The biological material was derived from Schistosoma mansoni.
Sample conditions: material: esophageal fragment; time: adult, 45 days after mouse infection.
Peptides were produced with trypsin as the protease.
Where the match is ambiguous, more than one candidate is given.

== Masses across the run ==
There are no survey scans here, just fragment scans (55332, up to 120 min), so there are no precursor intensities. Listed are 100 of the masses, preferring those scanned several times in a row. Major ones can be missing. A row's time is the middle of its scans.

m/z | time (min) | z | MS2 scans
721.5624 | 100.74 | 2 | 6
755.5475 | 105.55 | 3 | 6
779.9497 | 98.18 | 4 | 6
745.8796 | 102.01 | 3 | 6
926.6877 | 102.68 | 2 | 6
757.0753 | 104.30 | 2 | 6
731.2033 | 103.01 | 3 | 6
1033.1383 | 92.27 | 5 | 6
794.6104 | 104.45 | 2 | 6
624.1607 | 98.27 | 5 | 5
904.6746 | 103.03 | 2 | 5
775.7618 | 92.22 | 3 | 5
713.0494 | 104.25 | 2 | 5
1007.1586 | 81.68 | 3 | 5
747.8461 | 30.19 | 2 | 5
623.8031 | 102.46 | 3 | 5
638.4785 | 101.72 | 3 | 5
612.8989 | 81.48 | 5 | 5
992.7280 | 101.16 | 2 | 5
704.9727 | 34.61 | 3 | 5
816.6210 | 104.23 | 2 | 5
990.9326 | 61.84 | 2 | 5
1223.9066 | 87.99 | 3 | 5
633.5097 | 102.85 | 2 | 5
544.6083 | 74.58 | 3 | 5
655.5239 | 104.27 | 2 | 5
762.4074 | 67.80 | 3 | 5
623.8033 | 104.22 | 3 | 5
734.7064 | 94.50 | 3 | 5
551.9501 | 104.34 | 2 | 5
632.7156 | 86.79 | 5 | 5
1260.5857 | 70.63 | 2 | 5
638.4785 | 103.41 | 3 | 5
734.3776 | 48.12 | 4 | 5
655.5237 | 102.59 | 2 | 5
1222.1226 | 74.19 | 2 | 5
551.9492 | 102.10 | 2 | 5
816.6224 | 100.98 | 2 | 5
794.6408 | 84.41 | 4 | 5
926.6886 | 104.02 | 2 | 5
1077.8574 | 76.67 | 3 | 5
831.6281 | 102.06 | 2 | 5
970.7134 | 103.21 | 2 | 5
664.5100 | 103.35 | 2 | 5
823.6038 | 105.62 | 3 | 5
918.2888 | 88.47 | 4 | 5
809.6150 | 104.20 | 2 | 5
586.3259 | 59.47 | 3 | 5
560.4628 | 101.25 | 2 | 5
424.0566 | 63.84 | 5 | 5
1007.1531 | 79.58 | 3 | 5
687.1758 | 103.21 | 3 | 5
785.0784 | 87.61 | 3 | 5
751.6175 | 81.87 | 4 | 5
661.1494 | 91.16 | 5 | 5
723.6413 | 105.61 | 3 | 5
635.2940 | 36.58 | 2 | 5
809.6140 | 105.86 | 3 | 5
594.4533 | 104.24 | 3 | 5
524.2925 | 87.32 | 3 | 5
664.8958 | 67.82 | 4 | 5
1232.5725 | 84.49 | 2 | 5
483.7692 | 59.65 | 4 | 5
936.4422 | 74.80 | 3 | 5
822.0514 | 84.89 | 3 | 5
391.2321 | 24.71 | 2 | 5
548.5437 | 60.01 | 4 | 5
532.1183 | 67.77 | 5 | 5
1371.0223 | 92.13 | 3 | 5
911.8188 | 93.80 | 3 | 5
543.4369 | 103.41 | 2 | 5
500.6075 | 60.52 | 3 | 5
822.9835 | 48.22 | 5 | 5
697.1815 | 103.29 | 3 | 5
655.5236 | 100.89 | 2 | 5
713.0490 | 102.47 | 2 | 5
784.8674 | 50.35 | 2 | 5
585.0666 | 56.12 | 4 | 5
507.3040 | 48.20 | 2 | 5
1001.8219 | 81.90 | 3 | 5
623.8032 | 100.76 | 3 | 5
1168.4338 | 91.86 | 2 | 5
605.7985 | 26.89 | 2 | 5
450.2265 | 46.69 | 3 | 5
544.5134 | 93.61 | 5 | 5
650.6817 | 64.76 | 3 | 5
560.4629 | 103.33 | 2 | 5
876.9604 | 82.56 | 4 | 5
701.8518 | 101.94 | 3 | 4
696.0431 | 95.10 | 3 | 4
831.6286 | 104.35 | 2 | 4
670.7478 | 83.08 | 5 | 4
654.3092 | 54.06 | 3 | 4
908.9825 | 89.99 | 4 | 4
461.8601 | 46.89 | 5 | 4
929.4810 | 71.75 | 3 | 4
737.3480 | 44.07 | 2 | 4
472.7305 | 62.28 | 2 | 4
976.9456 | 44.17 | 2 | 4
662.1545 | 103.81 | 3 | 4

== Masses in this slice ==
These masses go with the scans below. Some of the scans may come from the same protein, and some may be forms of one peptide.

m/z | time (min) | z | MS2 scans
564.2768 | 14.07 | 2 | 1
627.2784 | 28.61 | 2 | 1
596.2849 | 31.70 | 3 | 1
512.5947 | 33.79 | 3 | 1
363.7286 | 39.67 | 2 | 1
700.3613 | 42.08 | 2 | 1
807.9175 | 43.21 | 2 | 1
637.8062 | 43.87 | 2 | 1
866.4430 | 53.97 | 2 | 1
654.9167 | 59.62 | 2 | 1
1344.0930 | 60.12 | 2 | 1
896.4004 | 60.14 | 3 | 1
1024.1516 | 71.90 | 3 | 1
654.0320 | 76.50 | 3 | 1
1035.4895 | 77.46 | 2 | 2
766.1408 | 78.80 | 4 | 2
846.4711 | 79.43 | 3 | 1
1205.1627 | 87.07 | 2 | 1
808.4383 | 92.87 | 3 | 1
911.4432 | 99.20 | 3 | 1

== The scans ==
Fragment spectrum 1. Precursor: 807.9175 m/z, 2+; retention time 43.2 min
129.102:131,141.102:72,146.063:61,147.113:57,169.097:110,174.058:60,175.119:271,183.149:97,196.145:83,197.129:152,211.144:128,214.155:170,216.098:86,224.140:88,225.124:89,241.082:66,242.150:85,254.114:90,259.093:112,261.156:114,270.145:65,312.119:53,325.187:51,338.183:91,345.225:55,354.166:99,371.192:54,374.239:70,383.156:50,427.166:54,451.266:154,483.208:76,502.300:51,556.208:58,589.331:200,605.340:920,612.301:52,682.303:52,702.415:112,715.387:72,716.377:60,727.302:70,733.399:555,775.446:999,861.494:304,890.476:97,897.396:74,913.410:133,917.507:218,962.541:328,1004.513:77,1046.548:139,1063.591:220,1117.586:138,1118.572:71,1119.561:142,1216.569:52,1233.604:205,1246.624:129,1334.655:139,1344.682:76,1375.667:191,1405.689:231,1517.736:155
Sequences that fit: {"LPATNNNDPNILYR": 0.99}
Interpreted peaks:
175.119  y1
183.149  a2
211.144  b2
270.145  internal-PAT
325.187  internal-PNI
338.183  y2
451.266  y3
775.446  y6
890.476  y7
1004.513  y8

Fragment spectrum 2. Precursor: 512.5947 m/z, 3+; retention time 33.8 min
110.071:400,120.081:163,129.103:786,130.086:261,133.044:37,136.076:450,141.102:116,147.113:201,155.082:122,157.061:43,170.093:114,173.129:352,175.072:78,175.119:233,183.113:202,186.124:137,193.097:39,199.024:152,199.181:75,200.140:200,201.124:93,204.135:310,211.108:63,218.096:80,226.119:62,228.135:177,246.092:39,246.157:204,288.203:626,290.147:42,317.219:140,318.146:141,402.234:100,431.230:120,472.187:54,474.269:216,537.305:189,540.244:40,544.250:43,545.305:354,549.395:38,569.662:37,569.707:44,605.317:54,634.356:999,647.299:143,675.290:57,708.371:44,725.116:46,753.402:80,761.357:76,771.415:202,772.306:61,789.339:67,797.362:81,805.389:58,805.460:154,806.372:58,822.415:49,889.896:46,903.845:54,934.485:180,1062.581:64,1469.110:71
Sequences that fit: {"INMDKYHPGYIGK": 0.99}
Interpreted peaks:
110.071  immonium H
129.103  y1-H2O
130.086  y1-NH3
136.076  immonium Y
147.113  y1
186.124  y2-H2O
200.140  a2
204.135  y2
211.108  b2-NH3
228.135  b2
317.219  y3
318.146  internal-PGY
431.230  internal-PGYI
537.305  y5
544.250  internal-DKYH
634.356  y6
771.415  y7
934.485  y8
1062.581  y9

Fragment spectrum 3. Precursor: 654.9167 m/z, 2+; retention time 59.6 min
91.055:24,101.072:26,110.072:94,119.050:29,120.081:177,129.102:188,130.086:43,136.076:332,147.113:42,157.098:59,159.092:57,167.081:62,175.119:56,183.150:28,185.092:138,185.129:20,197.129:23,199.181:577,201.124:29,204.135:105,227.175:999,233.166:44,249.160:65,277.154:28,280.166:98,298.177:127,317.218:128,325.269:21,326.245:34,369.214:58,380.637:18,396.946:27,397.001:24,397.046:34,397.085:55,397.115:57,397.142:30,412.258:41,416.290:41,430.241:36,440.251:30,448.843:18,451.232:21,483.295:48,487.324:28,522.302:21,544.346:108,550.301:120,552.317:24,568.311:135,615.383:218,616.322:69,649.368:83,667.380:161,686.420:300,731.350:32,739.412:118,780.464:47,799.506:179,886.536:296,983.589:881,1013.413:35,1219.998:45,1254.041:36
Sequences that fit: {"ILVPSIAAGAVIGK": 0.99}
Interpreted peaks:
129.102  y1-H2O
130.086  y1-NH3
147.113  y1
157.098  internal-PS-CO
167.081  internal-PS-H2O
185.092  internal-PS
185.129  internal-IA
197.129  internal-VP
199.181  a2
201.124  internal-SI
204.135  y2
227.175  b2
280.166  internal-PSI-H2O
298.177  internal-PSI
317.218  y3
326.245  b3
369.214  internal-PSIA
416.290  y4
440.251  internal-PSIAA
483.295  y11-H2O^2+
487.324  y5
544.346  y6
615.383  y7
686.420  y8
799.506  y9
886.536  y10
983.589  y11

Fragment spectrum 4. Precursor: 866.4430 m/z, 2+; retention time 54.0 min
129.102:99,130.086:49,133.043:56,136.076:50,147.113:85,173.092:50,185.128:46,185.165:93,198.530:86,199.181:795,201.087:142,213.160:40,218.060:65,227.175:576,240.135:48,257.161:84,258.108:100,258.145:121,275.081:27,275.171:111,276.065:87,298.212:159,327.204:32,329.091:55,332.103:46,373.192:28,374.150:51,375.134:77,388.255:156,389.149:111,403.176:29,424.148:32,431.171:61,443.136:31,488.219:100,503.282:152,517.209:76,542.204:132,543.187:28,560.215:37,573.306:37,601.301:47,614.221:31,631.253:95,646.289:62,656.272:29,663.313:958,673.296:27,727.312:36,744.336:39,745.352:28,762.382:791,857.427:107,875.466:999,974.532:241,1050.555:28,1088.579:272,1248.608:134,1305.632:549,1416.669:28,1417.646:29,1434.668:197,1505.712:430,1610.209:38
Sequences that fit: {"LIAEGC[+57.0215]NVLVC[+57.0215]DLQK": 0.99}
Interpreted peaks:
129.102  y1-H2O
130.086  y1-NH3
133.043  immonium C(cam)
147.113  y1
173.092  internal-AE-CO
185.128  internal-IA
185.165  internal-VL-CO
199.181  a2
201.087  internal-AE
213.160  internal-VL
218.060  internal-GC[+57.0215]
227.175  b2
257.161  y2-H2O
258.108  internal-AEG
258.145  y2-NH3
275.081  internal-C[+57.0215]N
275.171  y2
276.065  internal-C[+57.0215]D
298.212  b3
327.204  internal-NVL
332.103  internal-GC[+57.0215]N
373.192  internal-LVC[+57.0215]
374.150  internal-C[+57.0215]NV
375.134  internal-VC[+57.0215]D
388.255  y3
389.149  internal-C[+57.0215]DL
431.171  internal-GC[+57.0215]NV
488.219  internal-LVC[+57.0215]D
503.282  y4
517.209  internal-C[+57.0215]DLQ
646.289  y5-NH3
663.313  y5
745.352  y6-NH3
762.382  y6
875.466  y7
974.532  y8
1088.579  y9
1248.608  y10
1305.632  y11
1416.669  y12-H2O
1417.646  y12-NH3
1434.668  y12
1505.712  y13

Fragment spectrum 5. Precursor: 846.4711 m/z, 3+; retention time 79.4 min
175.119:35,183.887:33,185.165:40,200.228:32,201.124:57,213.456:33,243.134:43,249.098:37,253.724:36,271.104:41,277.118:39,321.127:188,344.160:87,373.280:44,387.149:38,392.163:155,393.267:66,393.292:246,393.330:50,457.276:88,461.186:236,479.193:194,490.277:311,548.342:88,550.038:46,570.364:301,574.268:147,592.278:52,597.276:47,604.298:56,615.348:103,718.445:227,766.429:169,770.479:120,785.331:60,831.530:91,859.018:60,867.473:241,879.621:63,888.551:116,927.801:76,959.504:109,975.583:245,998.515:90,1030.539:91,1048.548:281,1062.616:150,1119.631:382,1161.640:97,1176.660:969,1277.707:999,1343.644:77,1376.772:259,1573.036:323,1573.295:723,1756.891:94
Sequences that fit: {"[+42.0106]-MFASLKGLSAIVTGGSSGLGLATTKK": 0.99}
Interpreted peaks:
201.124  internal-SL
321.127  b2
392.163  b3
461.186  b4-H2O
479.193  b4
548.342  y5
574.268  b5-H2O
592.278  b5
718.445  y7
831.530  y8
888.551  y9
959.504  b9-H2O
975.583  y10
1030.539  b10-H2O
1048.548  b10
1062.616  y11
1119.631  y12
1161.640  b11
1176.660  y13
1277.707  y14
1376.772  y15

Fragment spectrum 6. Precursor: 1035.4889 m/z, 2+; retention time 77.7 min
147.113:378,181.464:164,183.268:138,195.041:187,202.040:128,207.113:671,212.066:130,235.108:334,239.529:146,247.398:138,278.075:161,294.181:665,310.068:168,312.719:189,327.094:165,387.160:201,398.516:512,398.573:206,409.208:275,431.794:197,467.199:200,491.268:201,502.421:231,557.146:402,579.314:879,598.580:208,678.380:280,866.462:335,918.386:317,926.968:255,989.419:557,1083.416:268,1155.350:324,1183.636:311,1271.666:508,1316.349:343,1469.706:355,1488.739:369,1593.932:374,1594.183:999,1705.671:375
Sequences that fit: {"YADDSFTSAFVSTVGIDFK": 0.90}
Interpreted peaks:
147.113  y1
207.113  a2
235.108  b2
294.181  y2
409.208  y3
579.314  y5
678.380  y6
866.462  y8
1183.636  y11

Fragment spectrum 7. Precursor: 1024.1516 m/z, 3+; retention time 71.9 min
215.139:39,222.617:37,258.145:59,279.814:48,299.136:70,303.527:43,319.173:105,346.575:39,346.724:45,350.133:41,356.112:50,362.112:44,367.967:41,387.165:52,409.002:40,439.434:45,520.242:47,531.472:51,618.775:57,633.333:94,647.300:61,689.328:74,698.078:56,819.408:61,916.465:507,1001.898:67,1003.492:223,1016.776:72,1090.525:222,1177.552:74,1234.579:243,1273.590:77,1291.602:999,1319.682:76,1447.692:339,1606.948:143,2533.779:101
Sequences that fit: {"TIC[+57.0215]SNLSGDLFSQTVGVGGSSSPWSNISGR": 0.90}
Interpreted peaks:
215.139  b2
258.145  internal-LSG
319.173  y3
362.112  internal-C[+57.0215]SN
633.333  y6
689.328  b6
819.408  y7
916.465  y8
1003.492  y9
1090.525  y10
1177.552  y11
1234.579  y12
1273.590  y13-H2O
1291.602  y13
1447.692  y15

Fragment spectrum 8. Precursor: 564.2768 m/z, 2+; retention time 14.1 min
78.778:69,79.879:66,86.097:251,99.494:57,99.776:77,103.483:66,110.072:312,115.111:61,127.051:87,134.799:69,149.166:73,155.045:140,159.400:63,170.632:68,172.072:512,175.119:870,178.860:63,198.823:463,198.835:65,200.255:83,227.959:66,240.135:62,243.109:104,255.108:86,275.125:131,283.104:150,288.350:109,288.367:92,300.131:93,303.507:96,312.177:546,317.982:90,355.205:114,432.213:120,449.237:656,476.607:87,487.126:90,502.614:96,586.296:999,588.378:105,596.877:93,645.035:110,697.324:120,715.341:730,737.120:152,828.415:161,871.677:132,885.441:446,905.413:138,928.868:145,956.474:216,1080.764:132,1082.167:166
Sequences that fit: {"GNAGLEHHHR": 0.99}
Interpreted peaks:
86.097  immonium L/I
110.072  immonium H
155.045  b2-NH3
172.072  b2
175.119  y1
243.109  b3
275.125  internal-HH
283.104  b4-NH3
300.131  b4
312.177  y2
432.213  y3-NH3
449.237  y3
586.296  y4
697.324  y5-H2O
715.341  y5
828.415  y6
885.441  y7
956.474  y8

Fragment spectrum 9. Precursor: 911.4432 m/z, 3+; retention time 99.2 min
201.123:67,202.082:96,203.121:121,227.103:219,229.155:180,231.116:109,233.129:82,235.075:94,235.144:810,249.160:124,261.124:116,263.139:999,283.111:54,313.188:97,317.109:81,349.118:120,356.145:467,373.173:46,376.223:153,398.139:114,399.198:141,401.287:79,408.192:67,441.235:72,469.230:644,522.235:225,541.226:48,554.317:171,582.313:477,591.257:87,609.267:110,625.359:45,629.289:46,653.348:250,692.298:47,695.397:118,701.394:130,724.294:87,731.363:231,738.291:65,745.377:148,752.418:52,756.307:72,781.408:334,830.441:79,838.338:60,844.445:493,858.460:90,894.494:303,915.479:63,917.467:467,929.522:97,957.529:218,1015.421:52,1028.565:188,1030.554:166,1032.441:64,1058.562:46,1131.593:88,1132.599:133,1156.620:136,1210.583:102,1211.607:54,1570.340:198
Sequences that fit: {"VYLPEELLAQLSNDPYFNSM[+15.9949]YLP": 0.70, "VYLPEELLAQLSNDP[+15.9949]YFNSMYLP": 0.20}
Interpreted peaks, assuming the first:
229.155  y2
235.144  a2
263.139  b2
313.188  internal-LAQ
317.109  internal-SND
349.118  internal-NSM[+15.9949]
356.145  internal-PEE
376.223  b3
398.139  internal-SM[+15.9949]Y
408.192  internal-PYF
469.230  internal-LPEE
522.235  internal-PYFN
582.313  internal-PEELL
609.267  internal-PYFNS
653.348  internal-PEELLA
731.363  b6
756.307  internal-PYFNSM[+15.9949]
844.445  b7
957.529  b8
1028.565  b9
1032.441  y8-H2O
1156.620  b10

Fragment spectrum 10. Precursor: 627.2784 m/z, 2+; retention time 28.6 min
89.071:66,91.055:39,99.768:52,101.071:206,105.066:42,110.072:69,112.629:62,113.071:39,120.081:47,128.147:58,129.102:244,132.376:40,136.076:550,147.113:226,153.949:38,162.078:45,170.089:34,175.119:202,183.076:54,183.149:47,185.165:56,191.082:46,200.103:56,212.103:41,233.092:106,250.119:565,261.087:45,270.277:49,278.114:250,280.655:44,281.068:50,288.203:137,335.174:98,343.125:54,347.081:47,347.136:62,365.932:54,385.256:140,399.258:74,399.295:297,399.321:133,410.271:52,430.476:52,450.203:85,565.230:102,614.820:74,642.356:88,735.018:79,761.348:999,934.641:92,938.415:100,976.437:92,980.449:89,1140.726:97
Sequences that fit: {"NYSQPVDDGMK": 0.99}
Interpreted peaks:
101.071  immonium Q
129.102  y1-H2O
136.076  immonium Y
147.113  y1
250.119  a2
261.087  b2-NH3
278.114  b2
335.174  y3
347.136  b3-H2O
450.203  y4
565.230  y5
761.348  y7
976.437  y9

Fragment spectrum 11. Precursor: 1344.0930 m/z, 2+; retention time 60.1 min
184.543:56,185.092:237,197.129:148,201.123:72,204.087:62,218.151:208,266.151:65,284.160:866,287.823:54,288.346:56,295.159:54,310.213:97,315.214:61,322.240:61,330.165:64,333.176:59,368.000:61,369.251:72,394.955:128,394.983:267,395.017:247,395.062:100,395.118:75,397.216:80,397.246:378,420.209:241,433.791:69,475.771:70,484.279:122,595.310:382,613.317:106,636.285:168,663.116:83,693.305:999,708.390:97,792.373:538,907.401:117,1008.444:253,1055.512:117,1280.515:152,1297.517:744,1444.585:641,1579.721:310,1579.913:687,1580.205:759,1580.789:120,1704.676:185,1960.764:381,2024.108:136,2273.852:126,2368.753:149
Sequences that fit: {"SPVLSELGSNC[+57.0215]VFC[+57.0215]ETDVGSESDAK": 0.99}
Interpreted peaks:
185.092  b2
197.129  internal-PV
201.123  y2-NH3
218.151  y2
266.151  b3-H2O
284.160  b3
310.213  internal-PVL
330.165  internal-LSE
333.176  y3
369.251  a4
397.246  b4
420.209  y4
484.279  b5
595.310  b6-H2O
613.317  b6
636.285  y6
693.305  y7
708.390  b7-H2O
792.373  y8
907.401  y9
1008.444  y10
1280.515  y12-NH3
1297.517  y12
1444.585  y13

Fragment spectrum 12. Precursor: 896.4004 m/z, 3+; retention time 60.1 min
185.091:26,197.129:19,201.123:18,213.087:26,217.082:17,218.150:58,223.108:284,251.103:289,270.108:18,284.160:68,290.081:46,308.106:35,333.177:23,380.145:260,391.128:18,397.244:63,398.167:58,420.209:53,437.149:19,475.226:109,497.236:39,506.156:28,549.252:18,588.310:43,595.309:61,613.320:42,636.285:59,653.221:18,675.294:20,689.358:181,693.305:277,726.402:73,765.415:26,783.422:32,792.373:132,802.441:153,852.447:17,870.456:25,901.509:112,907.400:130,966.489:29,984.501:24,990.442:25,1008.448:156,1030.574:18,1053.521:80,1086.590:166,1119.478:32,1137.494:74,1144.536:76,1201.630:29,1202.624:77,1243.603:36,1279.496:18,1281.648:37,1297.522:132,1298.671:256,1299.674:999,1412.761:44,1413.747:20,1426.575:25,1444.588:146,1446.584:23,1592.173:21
Same neutral mass as scan 11, at another charge and at about the same time. Shared peaks include that scan's y4, y6, y7, y8, y9, y10, y12 and y13.
Sequences that fit: {"SPVLSELGSNC[+57.0215]VFC[+57.0215]ETDVGSESDAK": 0.99}
Interpreted peaks:
185.091  b2
201.123  y2-NH3
218.150  y2
284.160  b3
333.177  y3
391.128  internal-C[+57.0215]ET
397.244  b4
420.209  y4
437.149  internal-FC[+57.0215]E
506.156  internal-C[+57.0215]ETD
549.252  y5
595.309  b6-H2O
613.320  b6
636.285  y6
675.294  y7-H2O
693.305  y7
726.402  b7
765.415  b8-H2O
783.422  b8
792.373  y8
852.447  b9-H2O
870.456  b9
907.400  y9
966.489  b10-H2O
984.501  b10
990.442  y10-H2O
1008.448  y10
1119.478  y11-H2O
1137.494  y11
1144.536  b11
1243.603  b12
1297.522  y12
1426.575  y13-H2O
1444.588  y13

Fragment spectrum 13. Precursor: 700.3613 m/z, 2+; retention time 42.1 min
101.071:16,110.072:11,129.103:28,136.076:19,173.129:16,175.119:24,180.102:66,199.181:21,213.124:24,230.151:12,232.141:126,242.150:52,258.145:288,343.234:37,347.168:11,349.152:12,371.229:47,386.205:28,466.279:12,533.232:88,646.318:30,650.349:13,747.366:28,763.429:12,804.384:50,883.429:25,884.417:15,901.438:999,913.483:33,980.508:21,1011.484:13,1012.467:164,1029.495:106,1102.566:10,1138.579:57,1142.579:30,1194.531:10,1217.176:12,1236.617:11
Sequences that fit: {"SGLIQPGTIGEDGR": 0.99}
Interpreted peaks:
101.071  immonium Q
175.119  y1
230.151  a3
232.141  y2
242.150  internal-IQ
258.145  b3
343.234  a4
347.168  y3
371.229  b4
533.232  y5
646.318  y6
747.366  y7
804.384  y8
883.429  y9-H2O
884.417  y9-NH3
901.438  y9
1011.484  y10-H2O
1012.467  y10-NH3
1029.495  y10
1142.579  y11

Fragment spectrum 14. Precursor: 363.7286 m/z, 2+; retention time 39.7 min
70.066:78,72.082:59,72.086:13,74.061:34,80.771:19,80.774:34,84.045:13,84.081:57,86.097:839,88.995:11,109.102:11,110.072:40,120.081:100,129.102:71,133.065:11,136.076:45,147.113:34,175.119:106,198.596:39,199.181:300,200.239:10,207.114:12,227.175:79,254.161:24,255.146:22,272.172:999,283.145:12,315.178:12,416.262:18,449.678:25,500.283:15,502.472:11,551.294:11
Sequences that fit: {"LIGPQAK": 0.65, "another sequence or form": 0.35}
Interpreted peaks:
70.066  immonium P
84.045  immonium Q-NH3
84.081  immonium K-NH3
86.097  immonium L/I
129.102  y1-H2O
147.113  y1
199.181  a2
227.175  b2
500.283  y5

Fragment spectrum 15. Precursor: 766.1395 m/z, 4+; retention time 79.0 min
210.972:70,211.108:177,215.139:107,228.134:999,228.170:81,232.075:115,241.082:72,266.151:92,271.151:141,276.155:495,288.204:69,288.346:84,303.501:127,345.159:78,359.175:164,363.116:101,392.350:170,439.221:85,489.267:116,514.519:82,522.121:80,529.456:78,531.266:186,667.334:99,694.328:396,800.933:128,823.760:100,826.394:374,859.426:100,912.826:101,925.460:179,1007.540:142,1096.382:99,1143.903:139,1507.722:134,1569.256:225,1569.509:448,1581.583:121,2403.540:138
Sequences that fit: {"RNPYYC[+57.0215]PTINLDKIWSLVSQATYEK picked at isotope +2": 0.85, "another sequence or form": 0.15}
Interpreted peaks:
211.108  y3-H2O^2+
271.151  b2
276.155  y2
439.221  y3
531.266  b4
694.328  b5
826.394  y7
925.460  y8

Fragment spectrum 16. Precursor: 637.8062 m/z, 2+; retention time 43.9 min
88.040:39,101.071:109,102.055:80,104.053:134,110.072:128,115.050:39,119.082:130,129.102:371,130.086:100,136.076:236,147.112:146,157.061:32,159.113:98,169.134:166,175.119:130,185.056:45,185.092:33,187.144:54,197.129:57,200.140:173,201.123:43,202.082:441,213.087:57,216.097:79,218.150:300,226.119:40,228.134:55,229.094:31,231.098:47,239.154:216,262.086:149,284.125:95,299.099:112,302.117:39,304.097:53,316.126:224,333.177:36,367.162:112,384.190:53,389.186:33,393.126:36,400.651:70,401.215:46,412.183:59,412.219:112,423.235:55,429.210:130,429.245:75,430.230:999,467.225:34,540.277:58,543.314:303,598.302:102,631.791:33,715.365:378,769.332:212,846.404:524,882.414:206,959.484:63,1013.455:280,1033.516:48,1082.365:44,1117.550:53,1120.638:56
Sequences that fit: {"SNNLMGDIPDAK": 0.99}
Interpreted peaks:
88.040  immonium D
104.053  immonium M
129.102  y1-H2O
130.086  y1-NH3
147.112  y1
185.056  b2-NH3
185.092  internal-PD-CO
200.140  y2-H2O
201.123  y2-NH3
202.082  b2
213.087  internal-PD
218.150  y2
228.134  internal-NL
229.094  internal-NN
284.125  internal-PDA
299.099  b3-NH3
304.097  internal-MGD
316.126  b3
333.177  y3
401.215  a4
412.183  b4-NH3
412.219  y4-H2O
429.210  b4
430.230  y4
543.314  y5
715.365  y7
846.404  y8
959.484  y9
Likely interfering peptide: TC[+57.0215]MIC[+57.0215]ADTFR, charge 2, m/z 637.77; its peaks: y1 175.119, b2 262.086, b3 393.126, y3 423.235, y6 769.332, y7 882.414, y8 1013.455

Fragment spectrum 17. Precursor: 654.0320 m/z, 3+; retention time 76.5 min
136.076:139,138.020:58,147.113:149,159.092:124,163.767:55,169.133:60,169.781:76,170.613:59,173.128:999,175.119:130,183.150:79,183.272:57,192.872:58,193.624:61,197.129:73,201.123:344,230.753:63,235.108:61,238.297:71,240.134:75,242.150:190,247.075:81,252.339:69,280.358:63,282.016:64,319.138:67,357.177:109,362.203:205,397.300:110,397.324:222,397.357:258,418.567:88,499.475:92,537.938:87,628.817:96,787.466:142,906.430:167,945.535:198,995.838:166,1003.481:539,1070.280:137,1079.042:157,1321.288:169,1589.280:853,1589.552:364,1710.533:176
Sequences that fit: {"SIMDLQLLTGTAIQISQK": 0.90}
Interpreted peaks:
147.113  y1
173.128  a2
201.123  b2
357.177  internal-DLQ
362.203  y3
787.466  y7
945.535  y9

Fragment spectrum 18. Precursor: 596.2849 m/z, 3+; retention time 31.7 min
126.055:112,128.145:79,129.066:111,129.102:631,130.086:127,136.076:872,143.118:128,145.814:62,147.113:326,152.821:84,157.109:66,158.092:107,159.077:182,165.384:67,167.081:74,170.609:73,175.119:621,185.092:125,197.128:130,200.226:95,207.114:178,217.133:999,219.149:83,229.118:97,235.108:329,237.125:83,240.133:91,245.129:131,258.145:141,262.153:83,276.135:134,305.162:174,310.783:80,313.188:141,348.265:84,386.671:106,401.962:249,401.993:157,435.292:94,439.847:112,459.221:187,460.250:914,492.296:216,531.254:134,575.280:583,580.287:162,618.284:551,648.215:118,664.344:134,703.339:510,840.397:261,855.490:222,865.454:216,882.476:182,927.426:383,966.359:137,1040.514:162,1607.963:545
Sequences that fit: {"FPPSSSGSLSHQN[+0.9840]GVER": 0.99}
Interpreted peaks:
157.109  y1-H2O
158.092  y1-NH3
175.119  y1
217.133  a2
240.133  internal-GSL-H2O
245.129  b2
258.145  internal-GSL
460.250  y4
575.280  y5
703.339  y6
840.397  y7
927.426  y8
1040.514  y9

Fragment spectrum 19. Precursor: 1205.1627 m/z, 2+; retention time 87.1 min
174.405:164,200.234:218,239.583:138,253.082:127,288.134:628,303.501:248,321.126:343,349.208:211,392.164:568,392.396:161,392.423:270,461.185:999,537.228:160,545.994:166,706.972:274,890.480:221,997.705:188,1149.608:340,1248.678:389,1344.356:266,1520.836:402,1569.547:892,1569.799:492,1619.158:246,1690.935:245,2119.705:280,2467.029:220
Against scan 5, this peptide measures about 128.08 Da lighter. Recurring here: scan 5's b2 and b3. Moved by the same mass: that scan's y14 to 1149.608 (y13 here), y15 to 1248.678 (y14 here).
Sequences that fit: {"[+42.0106]-MFASLKGLSAIVTGGSSGLGLATTK": 0.90}
Interpreted peaks:
321.126  b2
349.208  y3
392.164  b3
461.185  b4-H2O
890.480  b8
1149.608  y13
1248.678  y14

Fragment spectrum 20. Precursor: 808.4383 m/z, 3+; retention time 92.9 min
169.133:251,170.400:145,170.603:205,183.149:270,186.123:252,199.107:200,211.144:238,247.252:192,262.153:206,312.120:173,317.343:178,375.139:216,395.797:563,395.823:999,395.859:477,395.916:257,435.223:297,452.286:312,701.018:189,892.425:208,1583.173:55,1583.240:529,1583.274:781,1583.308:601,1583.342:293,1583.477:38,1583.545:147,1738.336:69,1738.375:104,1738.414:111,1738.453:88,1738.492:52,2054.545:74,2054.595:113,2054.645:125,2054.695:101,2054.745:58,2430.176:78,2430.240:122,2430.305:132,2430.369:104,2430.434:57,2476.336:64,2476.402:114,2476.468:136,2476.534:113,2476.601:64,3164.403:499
Sequences that fit: no peptide assigned

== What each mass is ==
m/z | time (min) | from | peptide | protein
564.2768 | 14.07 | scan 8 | GNAGLEHHHR | Large ribosomal subunit protein uL15 (A0A5K4F6K1)
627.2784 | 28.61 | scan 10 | NYSQPVDDGMK | GATA zinc finger domain-containing protein 14-like (G4VRD2)
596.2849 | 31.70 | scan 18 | FPPSSSGSLSHQN[+0.9840]GVER | Uncharacterized protein (A0A5K4FBY5)
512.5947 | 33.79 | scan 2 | INMDKYHPGYIGK | Large ribosomal subunit protein uL15 (A0A5K4F6K1)
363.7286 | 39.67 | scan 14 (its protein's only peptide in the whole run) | LIGPQAK (uncertain) | Gag-pol polyprotein (Q4QQF3), if the peptide is right (rests on one peptide)
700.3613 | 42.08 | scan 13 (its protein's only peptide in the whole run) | SGLIQPGTIGEDGR | Synembryn, putative (C4Q4S4) (rests on one peptide)
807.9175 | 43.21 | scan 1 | LPATNNNDPNILYR | Uncharacterized protein (A0A5K4FBY5)
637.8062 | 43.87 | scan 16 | SNNLMGDIPDAK | GATA zinc finger domain-containing protein 14-like (G4VRD2)
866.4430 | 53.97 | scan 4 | LIAEGC[+57.0215]NVLVC[+57.0215]DLQK | 3-hydroxyacyl-CoA dehydrogenase type-2 (G4VHQ2)
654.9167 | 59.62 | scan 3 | ILVPSIAAGAVIGK | Rna-binding protein related (A0A5K4F0S9)
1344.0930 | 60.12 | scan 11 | SPVLSELGSNC[+57.0215]VFC[+57.0215]ETDVGSESDAK | 3-hydroxyacyl-CoA dehydrogenase type-2 (G4VHQ2)
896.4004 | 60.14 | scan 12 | SPVLSELGSNC[+57.0215]VFC[+57.0215]ETDVGSESDAK | 3-hydroxyacyl-CoA dehydrogenase type-2 (G4VHQ2)
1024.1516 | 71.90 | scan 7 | TIC[+57.0215]SNLSGDLFSQTVGVGGSSSPWSNISGR | Rna-binding protein related (A0A5K4F0S9)
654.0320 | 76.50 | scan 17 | SIMDLQLLTGTAIQISQK | Rna-binding protein related (A0A5K4F0S9)
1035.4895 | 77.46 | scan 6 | YADDSFTSAFVSTVGIDFK | Ras-related protein Rab-3 (A0A5K4FFP1)
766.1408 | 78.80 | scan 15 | RNPYYC[+57.0215]PTINLDKIWSLVSQATYEK picked at isotope +2 | Large ribosomal subunit protein uL15 (A0A5K4F6K1)
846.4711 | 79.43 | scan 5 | [+42.0106]-MFASLKGLSAIVTGGSSGLGLATTKK | 3-hydroxyacyl-CoA dehydrogenase type-2 (G4VHQ2)
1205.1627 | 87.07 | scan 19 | [+42.0106]-MFASLKGLSAIVTGGSSGLGLATTK | 3-hydroxyacyl-CoA dehydrogenase type-2 (G4VHQ2)
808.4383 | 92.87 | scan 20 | not assigned | -
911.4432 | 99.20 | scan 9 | VYLPEELLAQLSNDPYFNSM[+15.9949]YLP (site uncertain) | Uncharacterized protein (A0A5K4FBY5)

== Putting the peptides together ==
- Scans 1, 9 and 18: 3 peptides of Uncharacterized protein (A0A5K4FBY5). These scans cover residues 89-142 of its 169 residues.
- Scans 2, 8 and 15: 3 peptides of Large ribosomal subunit protein uL15 (A0A5K4F6K1). These scans cover residues 34-56 and 66-90 of its 149 residues.
- Scans 3, 7 and 17: 3 peptides of Rna-binding protein related (A0A5K4F0S9). These scans cover residues 42-55, 341-370 and 671-688 of its 888 residues.
- Scans 4, 5, 11, 12 and 19: 4 peptides of 3-hydroxyacyl-CoA dehydrogenase type-2 (G4VHQ2). These scans cover residues 1-66 of its 253 residues.
- Scans 10 and 16: 2 peptides of GATA zinc finger domain-containing protein 14-like (G4VRD2). These scans cover residues 35-45 and 198-209 of its 296 residues.